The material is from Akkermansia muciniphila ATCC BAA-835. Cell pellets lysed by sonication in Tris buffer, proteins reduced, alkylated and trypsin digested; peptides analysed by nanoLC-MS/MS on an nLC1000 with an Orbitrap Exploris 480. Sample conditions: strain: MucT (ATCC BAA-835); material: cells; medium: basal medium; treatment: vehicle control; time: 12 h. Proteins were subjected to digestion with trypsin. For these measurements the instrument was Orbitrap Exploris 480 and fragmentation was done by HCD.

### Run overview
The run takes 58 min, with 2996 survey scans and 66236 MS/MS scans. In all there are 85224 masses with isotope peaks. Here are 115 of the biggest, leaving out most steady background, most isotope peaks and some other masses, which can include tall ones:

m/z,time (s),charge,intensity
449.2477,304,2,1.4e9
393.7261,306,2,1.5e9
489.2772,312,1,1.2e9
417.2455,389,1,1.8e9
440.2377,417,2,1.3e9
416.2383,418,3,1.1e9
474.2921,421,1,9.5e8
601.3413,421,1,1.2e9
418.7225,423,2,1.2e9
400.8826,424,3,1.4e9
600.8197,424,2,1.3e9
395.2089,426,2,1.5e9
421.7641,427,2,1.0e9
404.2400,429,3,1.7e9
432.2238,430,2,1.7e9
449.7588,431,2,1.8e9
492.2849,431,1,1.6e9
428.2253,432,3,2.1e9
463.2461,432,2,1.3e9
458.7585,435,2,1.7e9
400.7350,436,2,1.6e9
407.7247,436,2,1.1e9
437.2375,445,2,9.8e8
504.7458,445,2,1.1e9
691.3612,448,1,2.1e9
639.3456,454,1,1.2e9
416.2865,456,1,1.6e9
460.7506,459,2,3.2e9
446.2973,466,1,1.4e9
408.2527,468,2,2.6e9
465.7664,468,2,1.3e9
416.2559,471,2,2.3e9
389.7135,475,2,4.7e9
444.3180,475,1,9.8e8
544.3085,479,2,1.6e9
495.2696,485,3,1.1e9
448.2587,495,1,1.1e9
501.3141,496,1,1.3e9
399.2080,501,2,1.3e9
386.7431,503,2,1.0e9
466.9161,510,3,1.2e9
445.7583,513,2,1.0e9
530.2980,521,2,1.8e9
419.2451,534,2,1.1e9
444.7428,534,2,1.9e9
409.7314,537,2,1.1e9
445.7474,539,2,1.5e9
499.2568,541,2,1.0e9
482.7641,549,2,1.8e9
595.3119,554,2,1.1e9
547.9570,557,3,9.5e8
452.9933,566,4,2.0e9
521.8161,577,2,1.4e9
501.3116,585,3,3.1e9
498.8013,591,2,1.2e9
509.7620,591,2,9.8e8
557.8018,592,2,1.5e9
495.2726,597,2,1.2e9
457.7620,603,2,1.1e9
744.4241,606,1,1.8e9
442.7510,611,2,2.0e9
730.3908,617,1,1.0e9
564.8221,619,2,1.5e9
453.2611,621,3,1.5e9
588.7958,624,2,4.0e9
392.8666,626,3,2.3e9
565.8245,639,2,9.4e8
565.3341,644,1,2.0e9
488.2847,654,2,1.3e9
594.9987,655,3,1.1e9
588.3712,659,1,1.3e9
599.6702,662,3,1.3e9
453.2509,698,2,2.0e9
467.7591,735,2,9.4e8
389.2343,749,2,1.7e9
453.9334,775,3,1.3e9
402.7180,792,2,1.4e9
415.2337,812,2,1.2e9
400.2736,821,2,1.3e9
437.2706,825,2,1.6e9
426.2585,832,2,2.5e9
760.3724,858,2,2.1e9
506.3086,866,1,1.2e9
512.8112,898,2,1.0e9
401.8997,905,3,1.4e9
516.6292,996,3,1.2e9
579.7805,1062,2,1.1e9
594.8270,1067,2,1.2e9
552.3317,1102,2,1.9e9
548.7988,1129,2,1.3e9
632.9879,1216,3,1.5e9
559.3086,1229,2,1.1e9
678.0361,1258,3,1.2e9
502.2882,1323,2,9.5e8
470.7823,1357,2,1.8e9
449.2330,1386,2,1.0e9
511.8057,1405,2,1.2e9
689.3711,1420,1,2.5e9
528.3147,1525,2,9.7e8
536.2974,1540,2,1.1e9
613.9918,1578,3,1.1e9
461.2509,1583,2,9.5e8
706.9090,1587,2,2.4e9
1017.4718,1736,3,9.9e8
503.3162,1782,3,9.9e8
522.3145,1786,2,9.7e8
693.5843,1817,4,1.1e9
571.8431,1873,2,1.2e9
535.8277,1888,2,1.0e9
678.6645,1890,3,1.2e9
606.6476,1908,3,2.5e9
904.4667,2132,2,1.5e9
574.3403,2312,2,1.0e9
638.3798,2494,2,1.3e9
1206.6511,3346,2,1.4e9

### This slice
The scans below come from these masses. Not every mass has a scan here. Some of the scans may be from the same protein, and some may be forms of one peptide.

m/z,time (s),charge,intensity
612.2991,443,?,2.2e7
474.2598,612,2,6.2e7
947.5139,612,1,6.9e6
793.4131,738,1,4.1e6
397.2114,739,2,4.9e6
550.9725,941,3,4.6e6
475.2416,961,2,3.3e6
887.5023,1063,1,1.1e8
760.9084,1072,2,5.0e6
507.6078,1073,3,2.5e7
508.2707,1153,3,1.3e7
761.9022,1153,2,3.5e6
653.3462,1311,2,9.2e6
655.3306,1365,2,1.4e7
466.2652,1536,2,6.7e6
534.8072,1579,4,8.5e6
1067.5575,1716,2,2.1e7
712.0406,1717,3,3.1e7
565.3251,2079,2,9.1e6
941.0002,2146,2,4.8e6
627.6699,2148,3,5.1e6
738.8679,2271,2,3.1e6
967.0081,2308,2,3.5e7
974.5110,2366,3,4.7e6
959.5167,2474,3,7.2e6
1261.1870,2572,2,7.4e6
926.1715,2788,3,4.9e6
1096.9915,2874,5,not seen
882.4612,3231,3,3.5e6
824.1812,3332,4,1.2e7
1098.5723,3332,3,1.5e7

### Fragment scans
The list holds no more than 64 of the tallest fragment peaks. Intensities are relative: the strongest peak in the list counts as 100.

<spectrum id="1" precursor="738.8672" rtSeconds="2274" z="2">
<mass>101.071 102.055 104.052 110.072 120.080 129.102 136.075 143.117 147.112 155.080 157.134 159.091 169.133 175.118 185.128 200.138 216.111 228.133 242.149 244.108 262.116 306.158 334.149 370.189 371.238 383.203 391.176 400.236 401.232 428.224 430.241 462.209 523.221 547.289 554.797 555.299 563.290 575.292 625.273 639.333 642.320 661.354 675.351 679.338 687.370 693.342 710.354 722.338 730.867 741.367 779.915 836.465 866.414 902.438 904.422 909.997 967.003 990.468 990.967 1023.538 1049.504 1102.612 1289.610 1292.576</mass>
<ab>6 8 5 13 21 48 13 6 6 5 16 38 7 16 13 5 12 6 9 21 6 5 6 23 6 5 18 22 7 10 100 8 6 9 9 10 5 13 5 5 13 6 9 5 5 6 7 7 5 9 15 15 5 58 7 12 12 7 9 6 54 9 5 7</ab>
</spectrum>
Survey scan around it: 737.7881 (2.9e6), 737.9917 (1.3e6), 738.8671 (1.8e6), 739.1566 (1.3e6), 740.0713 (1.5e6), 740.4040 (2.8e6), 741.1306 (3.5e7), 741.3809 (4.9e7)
Interpretation: ALGWFYPPDPASR
Match probability: 99%
Not ruled out: none
From: FAD linked oxidase domain protein (Amuc_1466, B2UL15)
What each peak is: 120.08 = immonium F | 136.08 = immonium Y | 157.13 = a2 | 159.09 = immonium W | 175.12 = y1 | 185.13 = b2 | 216.11 = internal-GW-28 | 242.15 = b3 | 244.11 = internal-GW | 370.19 = y7^2+ | 391.18 = internal-GWF | 400.24 = a4 | 428.22 = b4 | 430.24 = y4 | 575.29 = b5 | 642.32 = y6 | 722.34 = y7-17 | 902.44 = y8 | 1049.50 = y9

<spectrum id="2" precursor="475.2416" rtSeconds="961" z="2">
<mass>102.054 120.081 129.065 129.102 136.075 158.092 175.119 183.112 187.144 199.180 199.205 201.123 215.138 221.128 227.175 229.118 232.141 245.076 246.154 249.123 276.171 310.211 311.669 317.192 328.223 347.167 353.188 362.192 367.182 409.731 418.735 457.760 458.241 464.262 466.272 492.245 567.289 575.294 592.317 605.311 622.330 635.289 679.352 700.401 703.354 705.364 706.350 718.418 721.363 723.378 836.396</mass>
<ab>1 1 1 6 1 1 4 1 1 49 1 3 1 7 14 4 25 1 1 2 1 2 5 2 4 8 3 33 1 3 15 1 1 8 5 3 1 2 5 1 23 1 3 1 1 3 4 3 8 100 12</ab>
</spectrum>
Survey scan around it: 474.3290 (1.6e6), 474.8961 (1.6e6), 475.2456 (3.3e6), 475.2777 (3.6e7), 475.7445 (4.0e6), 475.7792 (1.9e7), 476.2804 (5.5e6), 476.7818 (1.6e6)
Interpretation: LDADFAAAR
Match probability: 90%
Not ruled out: none
From: Uncharacterized protein (Amuc_0987, B2UQT1)
What each peak is: 120.08 = immonium F | 158.09 = y1-17 | 175.12 = y1 | 201.12 = a2 | 229.12 = b2 | 246.15 = y2 | 317.19 = y3 | 703.35 = y7-18 | 721.36 = y7 | 836.40 = y8
Looks chimeric with: LITFKDGR (2+, m/z 475.28): 227.18 = b2 | 232.14 = y2 | 328.22 = b3 | 347.17 = y3 | 622.33 = y5 | 718.42 = b6 | 723.38 = y6

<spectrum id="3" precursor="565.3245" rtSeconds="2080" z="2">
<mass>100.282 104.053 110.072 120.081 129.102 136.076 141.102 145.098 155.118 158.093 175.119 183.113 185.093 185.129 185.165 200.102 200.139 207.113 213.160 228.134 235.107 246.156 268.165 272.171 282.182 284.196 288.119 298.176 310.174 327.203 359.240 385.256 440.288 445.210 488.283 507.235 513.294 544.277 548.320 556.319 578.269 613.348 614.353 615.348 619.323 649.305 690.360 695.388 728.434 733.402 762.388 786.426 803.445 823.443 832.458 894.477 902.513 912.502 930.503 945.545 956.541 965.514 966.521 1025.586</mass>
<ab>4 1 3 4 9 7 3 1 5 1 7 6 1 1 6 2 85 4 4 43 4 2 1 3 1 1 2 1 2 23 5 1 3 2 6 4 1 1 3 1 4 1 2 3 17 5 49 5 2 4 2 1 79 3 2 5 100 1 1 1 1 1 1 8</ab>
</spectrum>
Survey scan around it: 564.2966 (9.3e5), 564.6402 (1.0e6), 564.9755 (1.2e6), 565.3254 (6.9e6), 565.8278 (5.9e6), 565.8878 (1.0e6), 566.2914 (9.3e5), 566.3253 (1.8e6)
Interpretation: NIVLAMELAR
Match probability: 99%
Not ruled out: none
From: Phosphoheptose isomerase (gmhA, B2UNE0)
What each peak is: 104.05 = immonium M | 158.09 = y1-17 | 175.12 = y1 | 185.13 = internal-LA | 185.17 = internal-IV-28 | 200.14 = a2 | 213.16 = internal-IV | 228.13 = b2 | 246.16 = y2 | 284.20 = internal-VLA | 310.17 = b3-17 | 327.20 = b3 | 359.24 = y3 | 440.29 = b4 | 445.21 = internal-LAME | 488.28 = y4 | 556.32 = parent-18^2+ | 619.32 = y5 | 690.36 = y6 | 803.45 = y7 | 902.51 = y8

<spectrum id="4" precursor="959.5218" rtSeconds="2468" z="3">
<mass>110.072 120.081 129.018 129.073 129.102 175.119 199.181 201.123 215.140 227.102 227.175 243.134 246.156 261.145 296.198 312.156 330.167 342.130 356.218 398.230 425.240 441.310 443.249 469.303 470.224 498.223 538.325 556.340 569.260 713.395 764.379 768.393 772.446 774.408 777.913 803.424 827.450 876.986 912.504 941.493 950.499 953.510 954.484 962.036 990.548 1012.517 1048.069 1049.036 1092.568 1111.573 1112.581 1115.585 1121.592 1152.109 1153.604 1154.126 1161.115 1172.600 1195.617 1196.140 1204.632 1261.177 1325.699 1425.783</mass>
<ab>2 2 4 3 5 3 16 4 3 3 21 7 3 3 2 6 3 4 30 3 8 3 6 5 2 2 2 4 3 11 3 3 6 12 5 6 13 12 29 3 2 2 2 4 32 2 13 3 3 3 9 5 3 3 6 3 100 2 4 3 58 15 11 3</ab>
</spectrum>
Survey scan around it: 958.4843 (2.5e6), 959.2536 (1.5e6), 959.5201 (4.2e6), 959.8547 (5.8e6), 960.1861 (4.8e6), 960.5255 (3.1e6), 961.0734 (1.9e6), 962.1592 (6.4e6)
Interpretation: ILEISPEDGVAVVEPGVITADLQREAR
Match probability: 99%
Not ruled out: none
From: FAD linked oxidase domain protein (Amuc_1466, B2UL15)
What each peak is: 175.12 = y1 | 199.18 = a2 | 201.12 = internal-IS | 215.14 = internal-IT | 227.10 = internal-PE | 227.18 = b2 | 243.13 = internal-LE | 246.16 = y2 | 312.16 = internal-EIS-18 | 330.17 = internal-EIS | 342.13 = internal-PED | 356.22 = b3 | 425.24 = internal-VVEP | 441.31 = a4 | 443.25 = internal-LEIS | 469.30 = b4 | 498.22 = internal-PEDGV | 538.33 = b5-18 | 556.34 = b5 | 569.26 = internal-PEDGVA | 713.40 = y13^2+ | 772.45 = y6 | 777.91 = y14^2+ | 827.45 = y15^2+ | 876.99 = y16^2+ | 912.50 = y17^2+ | 941.49 = y8-17 | 953.51 = parent-18^3+ | 954.48 = b9 | 962.04 = y18^2+ | 990.55 = y19^2+ | 1048.07 = y20^2+ | 1112.58 = y21^2+ | 1152.11 = y22-18^2+ | 1161.12 = y22^2+ | 1195.62 = y23-18^2+ | 1204.63 = y23^2+ | 1261.18 = y24^2+ | 1325.70 = y25^2+ | 1425.78 = y13

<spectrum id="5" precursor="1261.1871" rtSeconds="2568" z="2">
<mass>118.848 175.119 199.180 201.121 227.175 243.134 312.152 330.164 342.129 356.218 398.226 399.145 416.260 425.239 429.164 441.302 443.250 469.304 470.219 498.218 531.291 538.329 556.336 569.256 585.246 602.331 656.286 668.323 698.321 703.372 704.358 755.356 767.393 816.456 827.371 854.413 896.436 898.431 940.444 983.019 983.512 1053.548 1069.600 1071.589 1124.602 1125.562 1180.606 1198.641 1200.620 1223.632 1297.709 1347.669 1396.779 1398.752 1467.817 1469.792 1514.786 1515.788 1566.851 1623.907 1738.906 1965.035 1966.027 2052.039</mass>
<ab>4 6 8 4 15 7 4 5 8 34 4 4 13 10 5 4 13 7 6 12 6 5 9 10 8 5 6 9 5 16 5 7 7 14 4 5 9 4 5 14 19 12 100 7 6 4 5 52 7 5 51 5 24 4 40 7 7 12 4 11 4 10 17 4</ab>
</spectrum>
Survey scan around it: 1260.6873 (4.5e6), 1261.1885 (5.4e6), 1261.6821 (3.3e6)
Interpretation: ILEISPEDGVAVVEPGVITADLQR isolated at M+1
Match probability: 99%
Not ruled out: none
From: FAD linked oxidase domain protein (Amuc_1466, B2UL15)
What each peak is: 175.12 = y1 | 199.18 = a2 | 201.12 = internal-IS | 227.18 = b2 | 243.13 = internal-LE | 330.16 = internal-EIS | 342.13 = internal-PED | 356.22 = b3 | 416.26 = y3 | 425.24 = internal-VVEP | 429.16 = internal-SPED | 443.25 = internal-LEIS | 469.30 = b4 | 498.22 = internal-PEDGV | 531.29 = y4 | 538.33 = b5-18 | 556.34 = b5 | 569.26 = internal-PEDGVA | 602.33 = y5 | 703.37 = y6 | 816.46 = y7 | 983.02 = y19^2+ | 983.51 = y19^2+ M+1 | 1053.55 = b10 | 1069.60 = y10 | 1198.64 = y11 | 1297.71 = y12 | 1396.78 = y13 | 1467.82 = y14 | 1623.91 = y16 | 1965.04 = y19 | 1966.03 = y19 M+1 | 2052.04 = y20

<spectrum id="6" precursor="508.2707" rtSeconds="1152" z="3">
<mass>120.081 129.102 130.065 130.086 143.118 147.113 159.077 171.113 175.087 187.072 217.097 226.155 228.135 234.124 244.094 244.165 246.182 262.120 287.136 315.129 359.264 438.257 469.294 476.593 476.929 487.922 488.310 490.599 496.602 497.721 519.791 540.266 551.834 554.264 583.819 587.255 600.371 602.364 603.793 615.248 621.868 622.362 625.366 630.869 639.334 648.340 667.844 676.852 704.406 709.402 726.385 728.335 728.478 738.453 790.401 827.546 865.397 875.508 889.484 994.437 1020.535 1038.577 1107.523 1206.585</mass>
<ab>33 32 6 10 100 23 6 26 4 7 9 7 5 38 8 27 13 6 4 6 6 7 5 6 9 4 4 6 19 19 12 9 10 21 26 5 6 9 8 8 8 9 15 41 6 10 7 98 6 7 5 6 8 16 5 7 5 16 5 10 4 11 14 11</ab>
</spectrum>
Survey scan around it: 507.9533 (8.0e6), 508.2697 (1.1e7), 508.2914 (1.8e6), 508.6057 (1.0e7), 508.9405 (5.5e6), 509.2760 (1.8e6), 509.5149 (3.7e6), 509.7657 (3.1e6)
Interpretation: AVGEGAYHLHELVK
Match probability: 99%
Not ruled out: none
From: FAD linked oxidase domain protein (Amuc_1466, B2UL15)
What each peak is: 129.10 = y1-18 | 130.09 = y1-17 | 143.12 = a2 | 147.11 = y1 | 159.08 = internal-GE-28 | 171.11 = b2 | 187.07 = internal-GE | 228.14 = b3 | 244.09 = internal-GEG | 246.18 = y2 | 315.13 = internal-GEGA | 359.26 = y3 | 438.26 = y7^2+ | 488.31 = y4 | 519.79 = y8^2+ | 583.82 = y10^2+ | 625.37 = y5 | 639.33 = y11-18^2+ | 648.34 = y11^2+ | 667.84 = y12-18^2+ | 676.85 = y12^2+ | 726.39 = y13^2+ | 738.45 = y6 | 875.51 = y7 | 1038.58 = y8

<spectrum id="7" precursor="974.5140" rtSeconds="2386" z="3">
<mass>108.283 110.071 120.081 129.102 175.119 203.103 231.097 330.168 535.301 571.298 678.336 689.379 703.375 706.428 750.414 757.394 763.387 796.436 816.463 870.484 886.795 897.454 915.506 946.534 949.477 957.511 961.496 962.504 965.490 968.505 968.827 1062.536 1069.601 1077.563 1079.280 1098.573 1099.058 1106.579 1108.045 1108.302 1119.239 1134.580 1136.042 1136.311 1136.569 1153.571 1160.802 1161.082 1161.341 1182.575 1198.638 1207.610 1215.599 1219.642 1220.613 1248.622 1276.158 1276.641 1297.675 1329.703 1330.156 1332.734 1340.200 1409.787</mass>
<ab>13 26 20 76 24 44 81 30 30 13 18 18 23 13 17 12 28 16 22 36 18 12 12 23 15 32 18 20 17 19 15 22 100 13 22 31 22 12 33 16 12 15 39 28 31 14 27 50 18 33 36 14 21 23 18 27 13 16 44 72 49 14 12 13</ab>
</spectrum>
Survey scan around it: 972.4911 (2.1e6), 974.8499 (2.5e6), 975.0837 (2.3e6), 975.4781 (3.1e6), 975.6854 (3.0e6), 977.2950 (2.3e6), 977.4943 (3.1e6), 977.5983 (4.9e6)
Interpretation: MNRILEISPEDGVAVVEPGVITADLQR
Match probability: 90%
Not ruled out: none
From: FAD linked oxidase domain protein (Amuc_1466, B2UL15)
What each peak is: 175.12 = y1 | 330.17 = internal-EIS | 535.30 = y10^2+ | 678.34 = b12^2+ | 703.38 = y6 | 757.39 = b6 | 763.39 = b14^2+ | 816.46 = y7 | 870.48 = b7 | 957.51 = b8 | 968.51 = parent-18^3+ | 968.83 = parent-17^3+ | 1069.60 = y10 | 1198.64 = y11 | 1329.70 = y25-18^2+

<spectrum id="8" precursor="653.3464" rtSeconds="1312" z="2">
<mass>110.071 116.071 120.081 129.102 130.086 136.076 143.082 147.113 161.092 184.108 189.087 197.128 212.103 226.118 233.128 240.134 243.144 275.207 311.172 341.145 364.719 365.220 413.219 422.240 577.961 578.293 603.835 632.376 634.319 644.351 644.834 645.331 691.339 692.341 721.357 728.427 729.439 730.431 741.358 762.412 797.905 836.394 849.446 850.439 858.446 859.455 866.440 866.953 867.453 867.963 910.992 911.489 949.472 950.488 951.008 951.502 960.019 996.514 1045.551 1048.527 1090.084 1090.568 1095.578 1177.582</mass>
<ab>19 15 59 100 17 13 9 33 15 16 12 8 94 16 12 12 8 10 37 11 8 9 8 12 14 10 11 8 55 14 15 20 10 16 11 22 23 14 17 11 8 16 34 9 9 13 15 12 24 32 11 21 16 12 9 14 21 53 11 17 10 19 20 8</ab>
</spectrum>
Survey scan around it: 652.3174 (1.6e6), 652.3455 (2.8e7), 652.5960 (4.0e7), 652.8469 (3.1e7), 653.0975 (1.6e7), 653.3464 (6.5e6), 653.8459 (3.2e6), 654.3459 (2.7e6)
Interpretation: KEVLDADFAAAR
Match probability: 90%
Not ruled out: none
From: Uncharacterized protein (Amuc_0987, B2UQT1)
What each peak is: 120.08 = immonium F | 240.13 = b2-18 | 644.83 = parent-17^2+ | 645.33 = parent-17^2+ M+1 | 721.36 = y7 | 836.39 = y8 | 949.47 = y9 | 1048.53 = y10 | 1177.58 = y11

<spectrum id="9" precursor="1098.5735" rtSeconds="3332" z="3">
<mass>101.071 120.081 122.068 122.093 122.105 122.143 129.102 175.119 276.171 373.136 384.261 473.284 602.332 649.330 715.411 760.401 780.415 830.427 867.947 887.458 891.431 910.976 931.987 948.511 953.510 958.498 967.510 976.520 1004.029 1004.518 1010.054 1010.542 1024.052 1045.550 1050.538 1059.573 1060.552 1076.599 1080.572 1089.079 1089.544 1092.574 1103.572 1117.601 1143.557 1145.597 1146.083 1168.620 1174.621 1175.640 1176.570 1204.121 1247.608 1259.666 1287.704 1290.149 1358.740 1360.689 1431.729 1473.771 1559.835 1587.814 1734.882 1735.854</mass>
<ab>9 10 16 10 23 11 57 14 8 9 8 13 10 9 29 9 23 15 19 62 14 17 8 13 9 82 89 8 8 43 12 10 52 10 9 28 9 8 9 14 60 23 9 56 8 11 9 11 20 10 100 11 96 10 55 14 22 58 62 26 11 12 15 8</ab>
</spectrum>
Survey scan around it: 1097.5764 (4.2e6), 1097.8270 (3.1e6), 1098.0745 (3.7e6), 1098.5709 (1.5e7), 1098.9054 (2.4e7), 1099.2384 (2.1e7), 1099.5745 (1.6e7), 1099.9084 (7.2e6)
Interpretation: SEYIRNQILGIADNFKALASMAGDIEQVAR
Match probability: 99%
Not ruled out: none
From: Phosphoheptose isomerase (gmhA, B2UNE0)
What each peak is: 101.07 = immonium Q | 120.08 = immonium F | 175.12 = y1 | 276.17 = internal-FK | 384.26 = internal-KALA | 473.28 = y4 | 602.33 = y5 | 649.33 = b5 | 715.41 = y6 | 780.42 = y15^2+ | 867.95 = b15^2+ | 887.46 = y8 | 891.43 = b7 | 910.98 = y17^2+ | 931.99 = b16^2+ | 958.50 = y9 | 967.51 = b17^2+ | 976.52 = a8 | 1004.52 = b8 | 1024.05 = b18^2+ | 1059.57 = b19^2+ | 1060.55 = y20^2+ | 1089.54 = y10 | 1092.57 = parent-18^3+ | 1117.60 = b9 | 1145.60 = y22^2+ | 1174.62 = b10 | 1176.57 = y11 | 1204.12 = b22^2+ | 1247.61 = y12 | 1287.70 = b11 | 1290.15 = b24^2+ | 1358.74 = b12 | 1360.69 = y13 | 1431.73 = y14 | 1473.77 = b13 | 1559.84 = y15 | 1587.81 = b14 | 1734.88 = b15

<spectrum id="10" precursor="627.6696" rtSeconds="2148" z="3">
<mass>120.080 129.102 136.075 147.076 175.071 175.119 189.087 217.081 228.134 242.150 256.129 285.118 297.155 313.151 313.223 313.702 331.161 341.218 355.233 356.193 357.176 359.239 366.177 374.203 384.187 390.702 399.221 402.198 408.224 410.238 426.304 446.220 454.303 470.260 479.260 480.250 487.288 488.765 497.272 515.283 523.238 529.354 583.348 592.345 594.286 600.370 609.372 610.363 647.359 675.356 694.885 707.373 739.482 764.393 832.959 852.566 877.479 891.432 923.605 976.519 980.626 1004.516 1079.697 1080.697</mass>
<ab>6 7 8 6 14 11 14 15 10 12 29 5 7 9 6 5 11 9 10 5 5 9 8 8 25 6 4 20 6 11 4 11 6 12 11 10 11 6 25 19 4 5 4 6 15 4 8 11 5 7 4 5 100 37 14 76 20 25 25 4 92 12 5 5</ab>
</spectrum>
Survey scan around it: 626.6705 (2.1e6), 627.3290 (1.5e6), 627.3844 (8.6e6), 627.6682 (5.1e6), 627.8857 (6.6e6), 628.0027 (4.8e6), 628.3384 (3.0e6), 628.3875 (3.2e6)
Interpretation: SEYIRNQILGIADNFK
Match probability: 99%
Not ruled out: none
From: Phosphoheptose isomerase (gmhA, B2UNE0)
What each peak is: 120.08 = immonium F | 129.10 = y1-18 | 136.08 = immonium Y | 189.09 = a2 | 217.08 = b2 | 242.15 = internal-GIA | 355.23 = internal-QIL | 356.19 = internal-NQI | 357.18 = internal-GIAD | 408.22 = y3 | 446.22 = b7^2+ | 594.29 = y5 | 694.89 = y12^2+ | 707.37 = y6 | 764.39 = y7 | 832.96 = y14^2+ | 877.48 = y8 | 891.43 = b7 | 976.52 = a8 | 1004.52 = b8
Looks chimeric with: SSVGALLPGIAIR (2+, m/z 627.38): 175.07 = b2 | 175.12 = y1 | 331.16 = b4 | 359.24 = y3 | 402.20 = b5 | 515.28 = b6 | 739.48 = y7 | 852.57 = y8 | 923.61 = y9 | 980.63 = y10 | 1079.70 = y11

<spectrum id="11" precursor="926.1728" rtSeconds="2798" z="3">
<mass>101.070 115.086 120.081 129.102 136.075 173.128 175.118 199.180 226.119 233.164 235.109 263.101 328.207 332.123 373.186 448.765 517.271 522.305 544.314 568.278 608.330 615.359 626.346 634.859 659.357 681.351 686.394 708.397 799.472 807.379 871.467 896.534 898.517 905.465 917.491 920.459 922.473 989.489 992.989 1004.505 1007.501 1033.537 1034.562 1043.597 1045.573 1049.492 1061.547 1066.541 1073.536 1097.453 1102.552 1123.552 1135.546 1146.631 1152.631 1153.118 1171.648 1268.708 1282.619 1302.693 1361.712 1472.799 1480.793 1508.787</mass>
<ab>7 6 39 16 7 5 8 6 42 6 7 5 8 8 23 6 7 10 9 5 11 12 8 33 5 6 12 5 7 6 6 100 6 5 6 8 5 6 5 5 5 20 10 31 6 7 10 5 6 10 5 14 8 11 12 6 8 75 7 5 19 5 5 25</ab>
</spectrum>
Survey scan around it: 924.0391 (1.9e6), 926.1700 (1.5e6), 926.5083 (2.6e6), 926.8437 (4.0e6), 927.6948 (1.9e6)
Interpretation: LIPHPEAFGALSAGFPQFPLAAAAVQR
Match probability: 99%
Not ruled out: none
From: FAD linked oxidase domain protein (Amuc_1466, B2UL15)
What each peak is: 101.07 = immonium Q | 120.08 = immonium F | 175.12 = y1 | 199.18 = a2 | 226.12 = internal-PQ | 373.19 = internal-FPQ | 448.77 = y9^2+ | 517.27 = b10^2+ | 522.31 = y10^2+ | 544.31 = y5 | 608.33 = b12-18^2+ | 615.36 = y6 | 626.35 = y12-17^2+ | 634.86 = y12^2+ | 686.39 = y7 | 708.40 = y13^2+ | 799.47 = y8 | 896.53 = y9 | 1033.54 = b10 | 1043.60 = y10 | 1045.57 = y21^2+ | 1146.63 = b11 | 1152.63 = b23^2+ | 1171.65 = y11 | 1268.71 = y12 | 1361.71 = b14 | 1472.80 = y14 | 1480.79 = a15 | 1508.79 = b15

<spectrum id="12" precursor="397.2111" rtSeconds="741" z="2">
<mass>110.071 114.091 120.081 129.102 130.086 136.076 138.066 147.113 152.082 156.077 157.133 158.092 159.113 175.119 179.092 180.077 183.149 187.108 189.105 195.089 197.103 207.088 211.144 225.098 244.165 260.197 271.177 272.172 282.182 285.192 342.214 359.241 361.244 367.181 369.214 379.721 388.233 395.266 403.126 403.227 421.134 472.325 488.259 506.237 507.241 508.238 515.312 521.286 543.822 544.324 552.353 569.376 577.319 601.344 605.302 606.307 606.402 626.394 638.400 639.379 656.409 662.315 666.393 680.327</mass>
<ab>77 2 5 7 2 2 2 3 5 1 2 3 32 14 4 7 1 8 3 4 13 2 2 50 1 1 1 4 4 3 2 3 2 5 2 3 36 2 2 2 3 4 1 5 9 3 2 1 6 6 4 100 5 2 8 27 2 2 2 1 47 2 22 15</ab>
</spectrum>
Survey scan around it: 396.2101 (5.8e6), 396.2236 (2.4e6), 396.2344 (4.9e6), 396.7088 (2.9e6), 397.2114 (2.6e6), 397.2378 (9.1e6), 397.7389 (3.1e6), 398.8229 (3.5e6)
Interpretation: ICTDTLK
Match probability: 90%
Not ruled out: none
From: Phosphoheptose isomerase (gmhA, B2UNE0)
What each peak is: 129.10 = y1-18 | 130.09 = y1-17 | 147.11 = y1 | 189.11 = a2 | 260.20 = y2 | 361.24 = y3 | 577.32 = y5 | 662.32 = y6-18 | 680.33 = y6
Looks chimeric with: HSPLALR (2+, m/z 397.24): 175.12 = y1 | 225.10 = b2 | 359.24 = y3 | 472.33 = y4 | 569.38 = y5 | 656.41 = y6

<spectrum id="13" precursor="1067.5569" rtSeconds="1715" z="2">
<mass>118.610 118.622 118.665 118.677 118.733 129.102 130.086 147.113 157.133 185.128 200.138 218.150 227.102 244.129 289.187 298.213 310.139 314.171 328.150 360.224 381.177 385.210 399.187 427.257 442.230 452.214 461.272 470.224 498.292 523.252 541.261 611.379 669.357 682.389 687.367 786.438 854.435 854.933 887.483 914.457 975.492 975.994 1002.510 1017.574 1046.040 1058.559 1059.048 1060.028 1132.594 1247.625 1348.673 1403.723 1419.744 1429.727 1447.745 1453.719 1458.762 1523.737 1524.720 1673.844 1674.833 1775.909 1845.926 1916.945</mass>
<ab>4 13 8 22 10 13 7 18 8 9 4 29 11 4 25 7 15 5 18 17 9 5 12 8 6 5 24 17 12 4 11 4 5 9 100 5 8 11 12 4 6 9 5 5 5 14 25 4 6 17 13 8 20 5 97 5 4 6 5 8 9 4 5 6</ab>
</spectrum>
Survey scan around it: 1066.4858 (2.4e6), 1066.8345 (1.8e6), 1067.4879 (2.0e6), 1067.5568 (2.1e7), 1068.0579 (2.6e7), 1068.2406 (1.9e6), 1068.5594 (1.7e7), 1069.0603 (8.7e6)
Interpretation: AILEALSYRDDTVPETAAAK
Match probability: 99%
Not ruled out: none
From: Uncharacterized protein (Amuc_0987, B2UQT1)
What each peak is: 129.10 = y1-18 | 130.09 = y1-17 | 147.11 = y1 | 157.13 = a2 | 185.13 = b2 | 200.14 = y2-18 | 218.15 = y2 | 227.10 = internal-PE | 244.13 = internal-TAA | 289.19 = y3 | 298.21 = b3 | 310.14 = internal-PET-18 | 314.17 = internal-LEA | 328.15 = internal-PET | 360.22 = y4 | 399.19 = internal-PETA | 427.26 = b4 | 461.27 = y5 | 470.22 = internal-PETAA | 498.29 = b5 | 541.26 = internal-PETAAA | 611.38 = b6 | 669.36 = y7-18 | 687.37 = y7 | 786.44 = y8 | 854.44 = y16^2+ | 854.93 = y16^2+ M+1 | 887.48 = y9 | 914.46 = b17-18^2+ | 975.49 = y18^2+ | 975.99 = y18^2+ M+1 | 1002.51 = y10 | 1017.57 = b9 | 1058.56 = parent-18^2+ | 1059.05 = parent-17^2+ | 1132.59 = b10 | 1247.63 = b11 | 1348.67 = b12 | 1419.74 = a13 | 1429.73 = b13-18 | 1447.75 = b13 | 1523.74 = y14 | 1673.84 = b15 | 1674.83 = b15 M+1 | 1845.93 = b17 | 1916.95 = b18

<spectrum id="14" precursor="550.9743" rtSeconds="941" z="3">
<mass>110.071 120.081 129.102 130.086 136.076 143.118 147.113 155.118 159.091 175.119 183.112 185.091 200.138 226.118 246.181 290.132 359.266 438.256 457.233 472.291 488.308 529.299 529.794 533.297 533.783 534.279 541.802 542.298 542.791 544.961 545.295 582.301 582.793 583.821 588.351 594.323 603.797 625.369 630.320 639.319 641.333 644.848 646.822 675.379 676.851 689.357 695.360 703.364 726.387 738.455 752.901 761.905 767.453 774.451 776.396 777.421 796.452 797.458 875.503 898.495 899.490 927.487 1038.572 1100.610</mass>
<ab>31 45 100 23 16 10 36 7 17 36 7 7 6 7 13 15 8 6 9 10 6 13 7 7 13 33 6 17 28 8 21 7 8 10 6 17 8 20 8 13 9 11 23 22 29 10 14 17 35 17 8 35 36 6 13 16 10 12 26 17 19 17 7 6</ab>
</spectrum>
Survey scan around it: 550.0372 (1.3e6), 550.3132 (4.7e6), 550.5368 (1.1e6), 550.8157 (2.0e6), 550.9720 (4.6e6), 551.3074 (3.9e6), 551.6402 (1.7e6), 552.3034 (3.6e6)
Relative to scan 6, the neutral mass is about 128.11 Da heavier. Shared peaks include that scan's y5, y6, y7, y7^2+, y8, y10^2+, y12^2+ and y13^2+.
Interpretation: KAVGEGAYHLHELVK
Match probability: 90%
Not ruled out: none
From: FAD linked oxidase domain protein (Amuc_1466, B2UL15)
What each peak is: 110.07 = immonium H | 129.10 = y1-18 | 130.09 = y1-17 | 136.08 = immonium Y | 147.11 = y1 | 183.11 = b2-17 | 200.14 = b2 | 246.18 = y2 | 359.27 = y3 | 438.26 = y7^2+ | 457.23 = b9^2+ | 488.31 = y4 | 542.30 = b6 | 544.96 = parent-18^3+ | 545.30 = parent-17^3+ | 582.30 = b11^2+ | 583.82 = y10^2+ | 625.37 = y5 | 646.82 = b12^2+ | 676.85 = y12^2+ | 703.36 = b13^2+ | 726.39 = y13^2+ | 738.46 = y6 | 752.90 = b14^2+ | 761.91 = y14^2+ | 776.40 = b8 | 875.50 = y7 | 1038.57 = y8

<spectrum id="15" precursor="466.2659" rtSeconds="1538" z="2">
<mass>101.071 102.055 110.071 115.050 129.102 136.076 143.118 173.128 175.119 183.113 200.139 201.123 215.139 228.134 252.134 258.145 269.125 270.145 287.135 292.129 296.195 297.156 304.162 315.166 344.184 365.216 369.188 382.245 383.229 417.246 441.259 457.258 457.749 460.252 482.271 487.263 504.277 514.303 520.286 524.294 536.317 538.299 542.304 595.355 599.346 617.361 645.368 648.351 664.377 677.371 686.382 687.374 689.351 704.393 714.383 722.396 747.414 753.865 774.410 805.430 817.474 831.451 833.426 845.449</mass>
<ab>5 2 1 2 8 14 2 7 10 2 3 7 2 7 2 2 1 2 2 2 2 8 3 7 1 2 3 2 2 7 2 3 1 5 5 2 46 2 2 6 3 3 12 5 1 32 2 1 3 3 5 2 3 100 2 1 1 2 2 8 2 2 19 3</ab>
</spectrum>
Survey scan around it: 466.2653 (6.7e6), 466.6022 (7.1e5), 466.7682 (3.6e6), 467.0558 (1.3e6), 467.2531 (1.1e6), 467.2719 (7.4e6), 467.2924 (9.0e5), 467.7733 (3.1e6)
Interpretation: GGISLSLER
Match probability: 99%
Not ruled out: none
From: FAD linked oxidase domain protein (Amuc_1466, B2UL15)
What each peak is: 102.06 = immonium E | 115.05 = b2 | 173.13 = internal-IS-28 | 175.12 = y1 | 183.11 = internal-IS-18 | 200.14 = a3 | 201.12 = internal-IS | 228.13 = b3 | 258.15 = internal-GIS | 287.14 = y2-17 | 297.16 = b4-18 | 304.16 = y2 | 315.17 = b4 | 344.18 = y6-17^2+ | 417.25 = y3 | 457.26 = parent-18^2+ | 457.75 = parent-17^2+ | 504.28 = y4 | 599.35 = y5-18 | 617.36 = y5 | 686.38 = y6-18 | 704.39 = y6 | 817.47 = y7
Looks chimeric with: PRDIIILECTEAKAEGKPTSR (5+, m/z 466.25): 369.19 = b3 | 460.25 = y4 | 482.27 = b4 | 595.36 = b5 | 645.37 = y6 | 774.41 = y7 | 845.45 = y8

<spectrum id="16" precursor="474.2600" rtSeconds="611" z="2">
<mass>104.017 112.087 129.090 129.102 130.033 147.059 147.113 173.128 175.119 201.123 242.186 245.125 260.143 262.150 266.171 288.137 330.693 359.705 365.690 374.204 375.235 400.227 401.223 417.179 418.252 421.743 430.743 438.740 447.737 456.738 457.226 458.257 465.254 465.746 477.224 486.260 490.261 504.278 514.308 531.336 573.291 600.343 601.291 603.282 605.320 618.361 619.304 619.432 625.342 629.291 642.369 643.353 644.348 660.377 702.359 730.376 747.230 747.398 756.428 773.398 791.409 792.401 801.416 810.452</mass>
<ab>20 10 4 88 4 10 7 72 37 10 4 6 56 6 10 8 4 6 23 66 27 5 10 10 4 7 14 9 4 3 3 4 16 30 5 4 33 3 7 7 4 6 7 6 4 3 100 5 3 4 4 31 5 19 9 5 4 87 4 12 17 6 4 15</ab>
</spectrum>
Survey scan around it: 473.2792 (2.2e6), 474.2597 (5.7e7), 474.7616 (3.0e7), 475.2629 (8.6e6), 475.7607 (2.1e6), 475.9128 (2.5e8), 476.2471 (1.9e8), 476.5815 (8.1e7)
Interpretation: SLKEDISR
Match probability: 99%
Not ruled out: none
From: FAD linked oxidase domain protein (Amuc_1466, B2UL15)
What each peak is: 112.09 = immonium R-17 | 173.13 = a2 | 175.12 = y1 | 201.12 = b2 | 242.19 = internal-LK | 245.13 = y2-17 | 262.15 = y2 | 365.69 = y6-17^2+ | 374.20 = y6^2+ | 375.24 = y3 | 421.74 = y7-18^2+ | 430.74 = y7^2+ | 458.26 = b4 | 465.25 = parent-18^2+ | 465.75 = parent-17^2+ | 490.26 = y4 | 573.29 = b5 | 601.29 = y5-18 | 619.30 = y5 | 730.38 = y6-17 | 747.40 = y6 | 773.40 = b7

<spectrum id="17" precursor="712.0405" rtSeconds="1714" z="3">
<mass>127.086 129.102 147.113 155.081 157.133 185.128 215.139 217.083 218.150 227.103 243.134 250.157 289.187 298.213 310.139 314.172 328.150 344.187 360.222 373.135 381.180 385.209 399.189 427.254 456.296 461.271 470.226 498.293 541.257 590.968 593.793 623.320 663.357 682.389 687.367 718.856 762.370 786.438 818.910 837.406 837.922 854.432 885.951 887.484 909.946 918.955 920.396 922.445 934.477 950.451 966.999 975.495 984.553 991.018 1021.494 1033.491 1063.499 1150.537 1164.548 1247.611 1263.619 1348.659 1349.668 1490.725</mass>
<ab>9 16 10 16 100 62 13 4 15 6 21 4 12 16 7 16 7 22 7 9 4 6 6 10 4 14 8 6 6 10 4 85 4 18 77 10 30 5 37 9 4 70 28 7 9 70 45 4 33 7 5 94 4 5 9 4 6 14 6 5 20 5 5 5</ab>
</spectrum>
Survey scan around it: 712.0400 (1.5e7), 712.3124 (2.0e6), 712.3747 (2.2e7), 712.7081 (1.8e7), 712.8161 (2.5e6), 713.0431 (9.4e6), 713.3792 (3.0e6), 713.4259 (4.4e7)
The same neutral mass as scan 13, at another charge and at about the same time. The peaks in common include that scan's y3, y4, y5, y7, y8, y9, y16^2+ and y18^2+.
Interpretation: AILEALSYRDDTVPETAAAK
Match probability: 99%
Not ruled out: none
From: Uncharacterized protein (Amuc_0987, B2UQT1)
What each peak is: 129.10 = y1-18 | 147.11 = y1 | 157.13 = a2 | 185.13 = b2 | 215.14 = internal-LE-28 | 217.08 = internal-DT | 218.15 = y2 | 227.10 = internal-PE | 243.13 = internal-LE | 289.19 = y3 | 298.21 = b3 | 310.14 = internal-PET-18 | 314.17 = internal-LEA | 328.15 = internal-PET | 344.19 = y7^2+ | 360.22 = y4 | 385.21 = y8-17^2+ | 399.19 = internal-PETA | 427.25 = b4 | 461.27 = y5 | 470.23 = internal-PETAA | 498.29 = b5 | 687.37 = y7 | 718.86 = y13^2+ | 762.37 = y14^2+ | 786.44 = y8 | 818.91 = y15^2+ | 854.43 = y16^2+ | 887.48 = y9 | 909.95 = y17-18^2+ | 918.96 = y17^2+ | 975.50 = y18^2+ | 1348.66 = b12 | 1349.67 = b12 M+1

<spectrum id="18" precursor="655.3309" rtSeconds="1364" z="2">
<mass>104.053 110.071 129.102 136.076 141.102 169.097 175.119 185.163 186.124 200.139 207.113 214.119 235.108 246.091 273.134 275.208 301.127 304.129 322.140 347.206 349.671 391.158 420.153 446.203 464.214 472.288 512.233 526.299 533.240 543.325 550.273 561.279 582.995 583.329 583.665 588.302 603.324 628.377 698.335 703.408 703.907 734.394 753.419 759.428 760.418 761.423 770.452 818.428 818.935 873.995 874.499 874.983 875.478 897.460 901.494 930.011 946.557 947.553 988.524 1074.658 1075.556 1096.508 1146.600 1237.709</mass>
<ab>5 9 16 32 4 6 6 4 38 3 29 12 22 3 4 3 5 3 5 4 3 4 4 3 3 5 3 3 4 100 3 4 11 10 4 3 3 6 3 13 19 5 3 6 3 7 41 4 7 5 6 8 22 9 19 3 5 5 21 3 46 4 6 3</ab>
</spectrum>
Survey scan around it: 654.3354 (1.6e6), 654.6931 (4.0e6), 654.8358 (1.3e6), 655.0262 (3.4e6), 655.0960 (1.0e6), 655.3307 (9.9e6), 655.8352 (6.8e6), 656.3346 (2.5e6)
Interpretation: YASSMNIPVTAR
Match probability: 99%
Not ruled out: none
From: FAD linked oxidase domain protein (Amuc_1466, B2UL15)
What each peak is: 104.05 = immonium M | 136.08 = immonium Y | 175.12 = y1 | 207.11 = a2 | 235.11 = b2 | 246.09 = internal-MN | 304.13 = b3-18 | 322.14 = b3 | 347.21 = y3 | 391.16 = b4-18 | 420.15 = internal-SSMN | 526.30 = y5-17 | 543.33 = y5 | 753.42 = y7-17 | 770.45 = y7 | 901.49 = y8 | 988.52 = y9 | 1075.56 = y10 | 1146.60 = y11

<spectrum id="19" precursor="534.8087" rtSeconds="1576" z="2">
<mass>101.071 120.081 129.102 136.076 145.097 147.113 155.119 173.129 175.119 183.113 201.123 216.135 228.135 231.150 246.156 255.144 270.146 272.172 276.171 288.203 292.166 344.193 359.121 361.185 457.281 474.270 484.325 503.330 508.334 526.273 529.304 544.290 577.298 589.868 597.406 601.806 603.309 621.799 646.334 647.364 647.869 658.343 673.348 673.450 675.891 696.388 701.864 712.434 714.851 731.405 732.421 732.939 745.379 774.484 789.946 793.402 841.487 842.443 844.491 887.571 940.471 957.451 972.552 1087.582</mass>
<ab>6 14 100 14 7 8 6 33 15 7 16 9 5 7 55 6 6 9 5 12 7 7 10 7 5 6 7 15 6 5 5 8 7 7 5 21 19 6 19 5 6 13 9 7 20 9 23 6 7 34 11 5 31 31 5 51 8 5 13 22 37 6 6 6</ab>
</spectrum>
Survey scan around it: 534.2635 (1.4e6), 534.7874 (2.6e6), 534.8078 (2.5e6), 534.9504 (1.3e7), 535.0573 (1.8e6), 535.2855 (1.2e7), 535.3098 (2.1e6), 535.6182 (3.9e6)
Interpretation: LNEDIVIPR
Match probability: 90%
Not ruled out: none
From: FAD linked oxidase domain protein (Amuc_1466, B2UL15)
What each peak is: 175.12 = y1 | 228.14 = b2 | 255.14 = y2-17 | 272.17 = y2 | 484.33 = y4 | 597.41 = y5 | 712.43 = y6 | 841.49 = y7
Looks chimeric with: SKQLTDIGDYKITGLSIRK (4+, m/z 534.81): 147.11 = y1 | 216.14 = b2 | 344.19 = b3 | 457.28 = b4 | 503.33 = y4 | 673.35 = b6 | 774.48 = y7 | 887.57 = y8

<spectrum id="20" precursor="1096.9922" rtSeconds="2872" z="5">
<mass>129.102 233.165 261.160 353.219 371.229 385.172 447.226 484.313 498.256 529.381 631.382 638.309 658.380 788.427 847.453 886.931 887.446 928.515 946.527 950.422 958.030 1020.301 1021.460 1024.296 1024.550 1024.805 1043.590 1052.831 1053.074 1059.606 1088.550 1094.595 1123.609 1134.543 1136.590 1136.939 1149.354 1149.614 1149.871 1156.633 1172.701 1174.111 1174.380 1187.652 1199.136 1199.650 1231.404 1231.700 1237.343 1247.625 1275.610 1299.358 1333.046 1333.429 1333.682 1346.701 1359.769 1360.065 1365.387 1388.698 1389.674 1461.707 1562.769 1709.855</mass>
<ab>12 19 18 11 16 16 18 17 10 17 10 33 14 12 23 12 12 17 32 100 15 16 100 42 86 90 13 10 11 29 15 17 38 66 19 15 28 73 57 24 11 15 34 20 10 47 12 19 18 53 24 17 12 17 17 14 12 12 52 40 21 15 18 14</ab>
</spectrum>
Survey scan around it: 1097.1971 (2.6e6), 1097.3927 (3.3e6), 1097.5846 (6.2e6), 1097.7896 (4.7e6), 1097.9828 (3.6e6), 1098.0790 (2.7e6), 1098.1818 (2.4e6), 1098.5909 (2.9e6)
Interpretation: no confident match
Some peaks fit a peptide that may have been co-isolated: VLSAIFTDVIIAPEYDAEAR (2+, m/z 1097.08): 371.23 = b4 | 484.31 = b5 | 631.38 = b6 | 847.45 = b8 | 946.53 = b9 | 950.42 = y8 | 1021.46 = y9 | 1059.61 = b10 | 1134.54 = y10 | 1247.63 = y11 | 1346.70 = y12 | 1562.77 = y14

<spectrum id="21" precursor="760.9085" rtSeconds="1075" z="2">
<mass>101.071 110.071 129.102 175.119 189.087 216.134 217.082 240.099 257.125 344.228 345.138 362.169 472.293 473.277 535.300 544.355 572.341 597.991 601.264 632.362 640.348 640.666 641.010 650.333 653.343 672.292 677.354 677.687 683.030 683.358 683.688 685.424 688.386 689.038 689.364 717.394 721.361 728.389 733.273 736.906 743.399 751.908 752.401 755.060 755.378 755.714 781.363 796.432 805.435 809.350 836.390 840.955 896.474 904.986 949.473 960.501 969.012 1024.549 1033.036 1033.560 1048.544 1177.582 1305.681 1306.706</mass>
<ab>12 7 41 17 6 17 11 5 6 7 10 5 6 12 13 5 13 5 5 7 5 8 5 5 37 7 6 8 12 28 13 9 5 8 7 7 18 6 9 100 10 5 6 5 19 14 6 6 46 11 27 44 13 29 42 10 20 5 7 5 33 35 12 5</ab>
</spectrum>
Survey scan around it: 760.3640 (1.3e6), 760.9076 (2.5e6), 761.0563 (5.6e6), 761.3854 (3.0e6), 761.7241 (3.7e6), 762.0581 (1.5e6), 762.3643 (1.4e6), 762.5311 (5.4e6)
Compared with scan 8, the neutral mass is about 215.12 Da heavier. Shared peaks include scan 8's y7, y8, y9, y10 and y11.
Interpretation: SKKEVLDADFAAAR
Match probability: 99%
Not ruled out: none
From: Uncharacterized protein (Amuc_0987, B2UQT1)
What each peak is: 175.12 = y1 | 216.13 = b2 | 344.23 = b3 | 473.28 = b4 | 535.30 = y5 | 572.34 = b5 | 650.33 = y6 | 653.34 = y12^2+ | 685.42 = b6 | 717.39 = y13^2+ | 721.36 = y7 | 751.91 = parent-18^2+ | 752.40 = parent-17^2+ | 836.39 = y8 | 949.47 = y9 | 1048.54 = y10 | 1177.58 = y11 | 1305.68 = y12

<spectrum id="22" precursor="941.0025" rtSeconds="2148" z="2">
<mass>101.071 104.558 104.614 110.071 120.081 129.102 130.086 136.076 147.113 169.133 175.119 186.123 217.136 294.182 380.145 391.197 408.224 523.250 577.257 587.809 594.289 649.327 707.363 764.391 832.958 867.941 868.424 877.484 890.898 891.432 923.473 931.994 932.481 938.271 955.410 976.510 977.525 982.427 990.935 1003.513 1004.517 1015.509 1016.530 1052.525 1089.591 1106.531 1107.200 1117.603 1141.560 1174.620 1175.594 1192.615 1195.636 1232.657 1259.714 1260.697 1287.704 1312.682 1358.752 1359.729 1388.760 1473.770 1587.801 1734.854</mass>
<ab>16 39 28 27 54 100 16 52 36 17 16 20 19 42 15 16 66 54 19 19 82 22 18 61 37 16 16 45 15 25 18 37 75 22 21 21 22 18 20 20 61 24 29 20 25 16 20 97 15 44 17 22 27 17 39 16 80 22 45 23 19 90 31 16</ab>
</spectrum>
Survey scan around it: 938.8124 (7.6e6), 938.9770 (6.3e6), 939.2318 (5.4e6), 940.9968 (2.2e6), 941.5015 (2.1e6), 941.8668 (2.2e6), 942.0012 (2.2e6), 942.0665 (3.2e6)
The same neutral mass as scan 10, in a different charge state and at about the same time. The peaks in common include scan 10's b7, b8, y3, y5, y6, y7, y8 and y14^2+.
Interpretation: SEYIRNQILGIADNFK
Match probability: 99%
Not ruled out: none
From: Phosphoheptose isomerase (gmhA, B2UNE0)
What each peak is: 101.07 = immonium Q | 120.08 = immonium F | 129.10 = y1-18 | 130.09 = y1-17 | 136.08 = immonium Y | 147.11 = y1 | 294.18 = y2 | 380.15 = b3 | 391.20 = y3-17 | 408.22 = y3 | 523.25 = y4 | 577.26 = y5-17 | 587.81 = b10^2+ | 594.29 = y5 | 649.33 = b5 | 707.36 = y6 | 764.39 = y7 | 832.96 = y14^2+ | 867.94 = b15^2+ | 877.48 = y8 | 891.43 = b7 | 931.99 = parent-18^2+ | 932.48 = parent-17^2+ | 1004.52 = b8 | 1117.60 = b9 | 1174.62 = b10 | 1232.66 = y11 | 1259.71 = a11 | 1287.70 = b11 | 1358.75 = b12 | 1388.76 = y12 | 1473.77 = b13 | 1587.80 = b14 | 1734.85 = b15

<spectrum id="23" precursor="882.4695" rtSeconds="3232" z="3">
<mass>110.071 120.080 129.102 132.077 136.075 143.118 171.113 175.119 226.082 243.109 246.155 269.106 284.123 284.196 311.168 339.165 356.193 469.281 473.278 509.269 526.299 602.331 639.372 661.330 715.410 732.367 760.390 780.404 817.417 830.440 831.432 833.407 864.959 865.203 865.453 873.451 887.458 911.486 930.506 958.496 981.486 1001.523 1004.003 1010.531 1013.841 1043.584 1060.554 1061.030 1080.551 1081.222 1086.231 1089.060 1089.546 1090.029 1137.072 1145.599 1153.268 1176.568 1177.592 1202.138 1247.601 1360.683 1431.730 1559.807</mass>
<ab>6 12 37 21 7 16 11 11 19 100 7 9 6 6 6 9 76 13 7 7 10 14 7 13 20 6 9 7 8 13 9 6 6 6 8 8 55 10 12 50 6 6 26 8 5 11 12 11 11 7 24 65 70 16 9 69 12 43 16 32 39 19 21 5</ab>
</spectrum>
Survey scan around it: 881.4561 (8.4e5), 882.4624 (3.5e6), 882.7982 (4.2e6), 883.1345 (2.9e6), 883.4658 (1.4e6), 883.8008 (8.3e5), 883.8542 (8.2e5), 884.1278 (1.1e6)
Compared with scan 9, the neutral mass is about 648.31 Da lighter. Shared peaks include scan 9's y11, y12, y13, y14, y15, y15^2+, y20^2+ and y22^2+. Moved by the same mass: scan 9's b9 to 469.28 (b4 here), b10 to 526.30 (b5 here).
Interpretation: NQILGIADNFKALASMAGDIEQVAR
Match probability: 90%
Not ruled out: none
From: Phosphoheptose isomerase (gmhA, B2UNE0)
What each peak is: 120.08 = immonium F | 143.12 = internal-LG-28 | 171.11 = internal-LG | 175.12 = y1 | 226.08 = b2-17 | 243.11 = b2 | 246.16 = y2 | 284.20 = internal-ILG | 339.17 = b3-17 | 356.19 = b3 | 469.28 = b4 | 473.28 = y4 | 509.27 = b5-17 | 526.30 = b5 | 602.33 = y5 | 639.37 = b6 | 715.41 = y6 | 780.40 = y15^2+ | 830.44 = y7 | 887.46 = y8 | 958.50 = y9 | 1004.00 = y19^2+ | 1060.55 = y20^2+ | 1080.55 = y21-17^2+ | 1089.06 = y21^2+ | 1089.55 = y10 | 1137.07 = y22-17^2+ | 1145.60 = y22^2+ | 1176.57 = y11 | 1202.14 = y23^2+ | 1247.60 = y12 | 1360.68 = y13 | 1431.73 = y14 | 1559.81 = y15

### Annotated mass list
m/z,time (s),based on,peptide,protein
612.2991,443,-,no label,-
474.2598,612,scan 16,SLKEDISR,FAD linked oxidase domain protein (B2UL15)
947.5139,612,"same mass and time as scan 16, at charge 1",SLKEDISR,FAD linked oxidase domain protein (B2UL15)
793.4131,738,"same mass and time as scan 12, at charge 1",ICTDTLK,gmhA
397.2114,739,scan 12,ICTDTLK,gmhA
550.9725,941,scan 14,KAVGEGAYHLHELVK,FAD linked oxidase domain protein (B2UL15)
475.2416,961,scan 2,LDADFAAAR,Uncharacterized protein (B2UQT1)
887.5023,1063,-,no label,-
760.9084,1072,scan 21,SKKEVLDADFAAAR,Uncharacterized protein (B2UQT1)
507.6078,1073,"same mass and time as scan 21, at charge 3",SKKEVLDADFAAAR,Uncharacterized protein (B2UQT1)
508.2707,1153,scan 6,AVGEGAYHLHELVK,FAD linked oxidase domain protein (B2UL15)
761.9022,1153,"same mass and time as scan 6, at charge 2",AVGEGAYHLHELVK,FAD linked oxidase domain protein (B2UL15)
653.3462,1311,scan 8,KEVLDADFAAAR,Uncharacterized protein (B2UQT1)
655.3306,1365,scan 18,YASSMNIPVTAR,FAD linked oxidase domain protein (B2UL15)
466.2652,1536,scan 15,GGISLSLER,FAD linked oxidase domain protein (B2UL15)
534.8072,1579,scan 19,LNEDIVIPR,FAD linked oxidase domain protein (B2UL15)
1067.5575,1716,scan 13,AILEALSYRDDTVPETAAAK,Uncharacterized protein (B2UQT1)
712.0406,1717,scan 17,AILEALSYRDDTVPETAAAK,Uncharacterized protein (B2UQT1)
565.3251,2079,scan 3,NIVLAMELAR,gmhA
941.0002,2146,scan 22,SEYIRNQILGIADNFK,gmhA
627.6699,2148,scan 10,SEYIRNQILGIADNFK,gmhA
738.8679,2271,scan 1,ALGWFYPPDPASR,FAD linked oxidase domain protein (B2UL15)
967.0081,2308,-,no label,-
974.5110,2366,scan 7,MNRILEISPEDGVAVVEPGVITADLQR,FAD linked oxidase domain protein (B2UL15)
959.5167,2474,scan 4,ILEISPEDGVAVVEPGVITADLQREAR,FAD linked oxidase domain protein (B2UL15)
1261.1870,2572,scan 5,ILEISPEDGVAVVEPGVITADLQR isolated at M+1,FAD linked oxidase domain protein (B2UL15)
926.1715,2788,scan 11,LIPHPEAFGALSAGFPQFPLAAAAVQR,FAD linked oxidase domain protein (B2UL15)
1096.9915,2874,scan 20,no label,-
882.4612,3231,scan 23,NQILGIADNFKALASMAGDIEQVAR,gmhA
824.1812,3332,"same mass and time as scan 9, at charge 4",SEYIRNQILGIADNFKALASMAGDIEQVAR,gmhA
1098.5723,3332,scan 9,SEYIRNQILGIADNFKALASMAGDIEQVAR,gmhA

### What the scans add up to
- Scans 1, 4, 5, 6, 7, 11, 14, 15, 16, 18 and 19: 11 peptides of FAD linked oxidase domain protein (Amuc_1466, B2UL15). These scans cover residues 2-9, 55-66, 81-132, 209-235, 335-343 and 427-441 of its 458 residues.
- Scans 2, 8, 13, 17 and 21: 4 peptides of Uncharacterized protein (Amuc_0987, B2UQT1). These scans cover residues 4-17 and 61-80 of its 90 residues.
- Scans 3, 9, 10, 12, 22 and 23: 5 peptides of Phosphoheptose isomerase (gmhA, B2UNE0). These scans cover residues 2-38 and 123-132 of its 189 residues.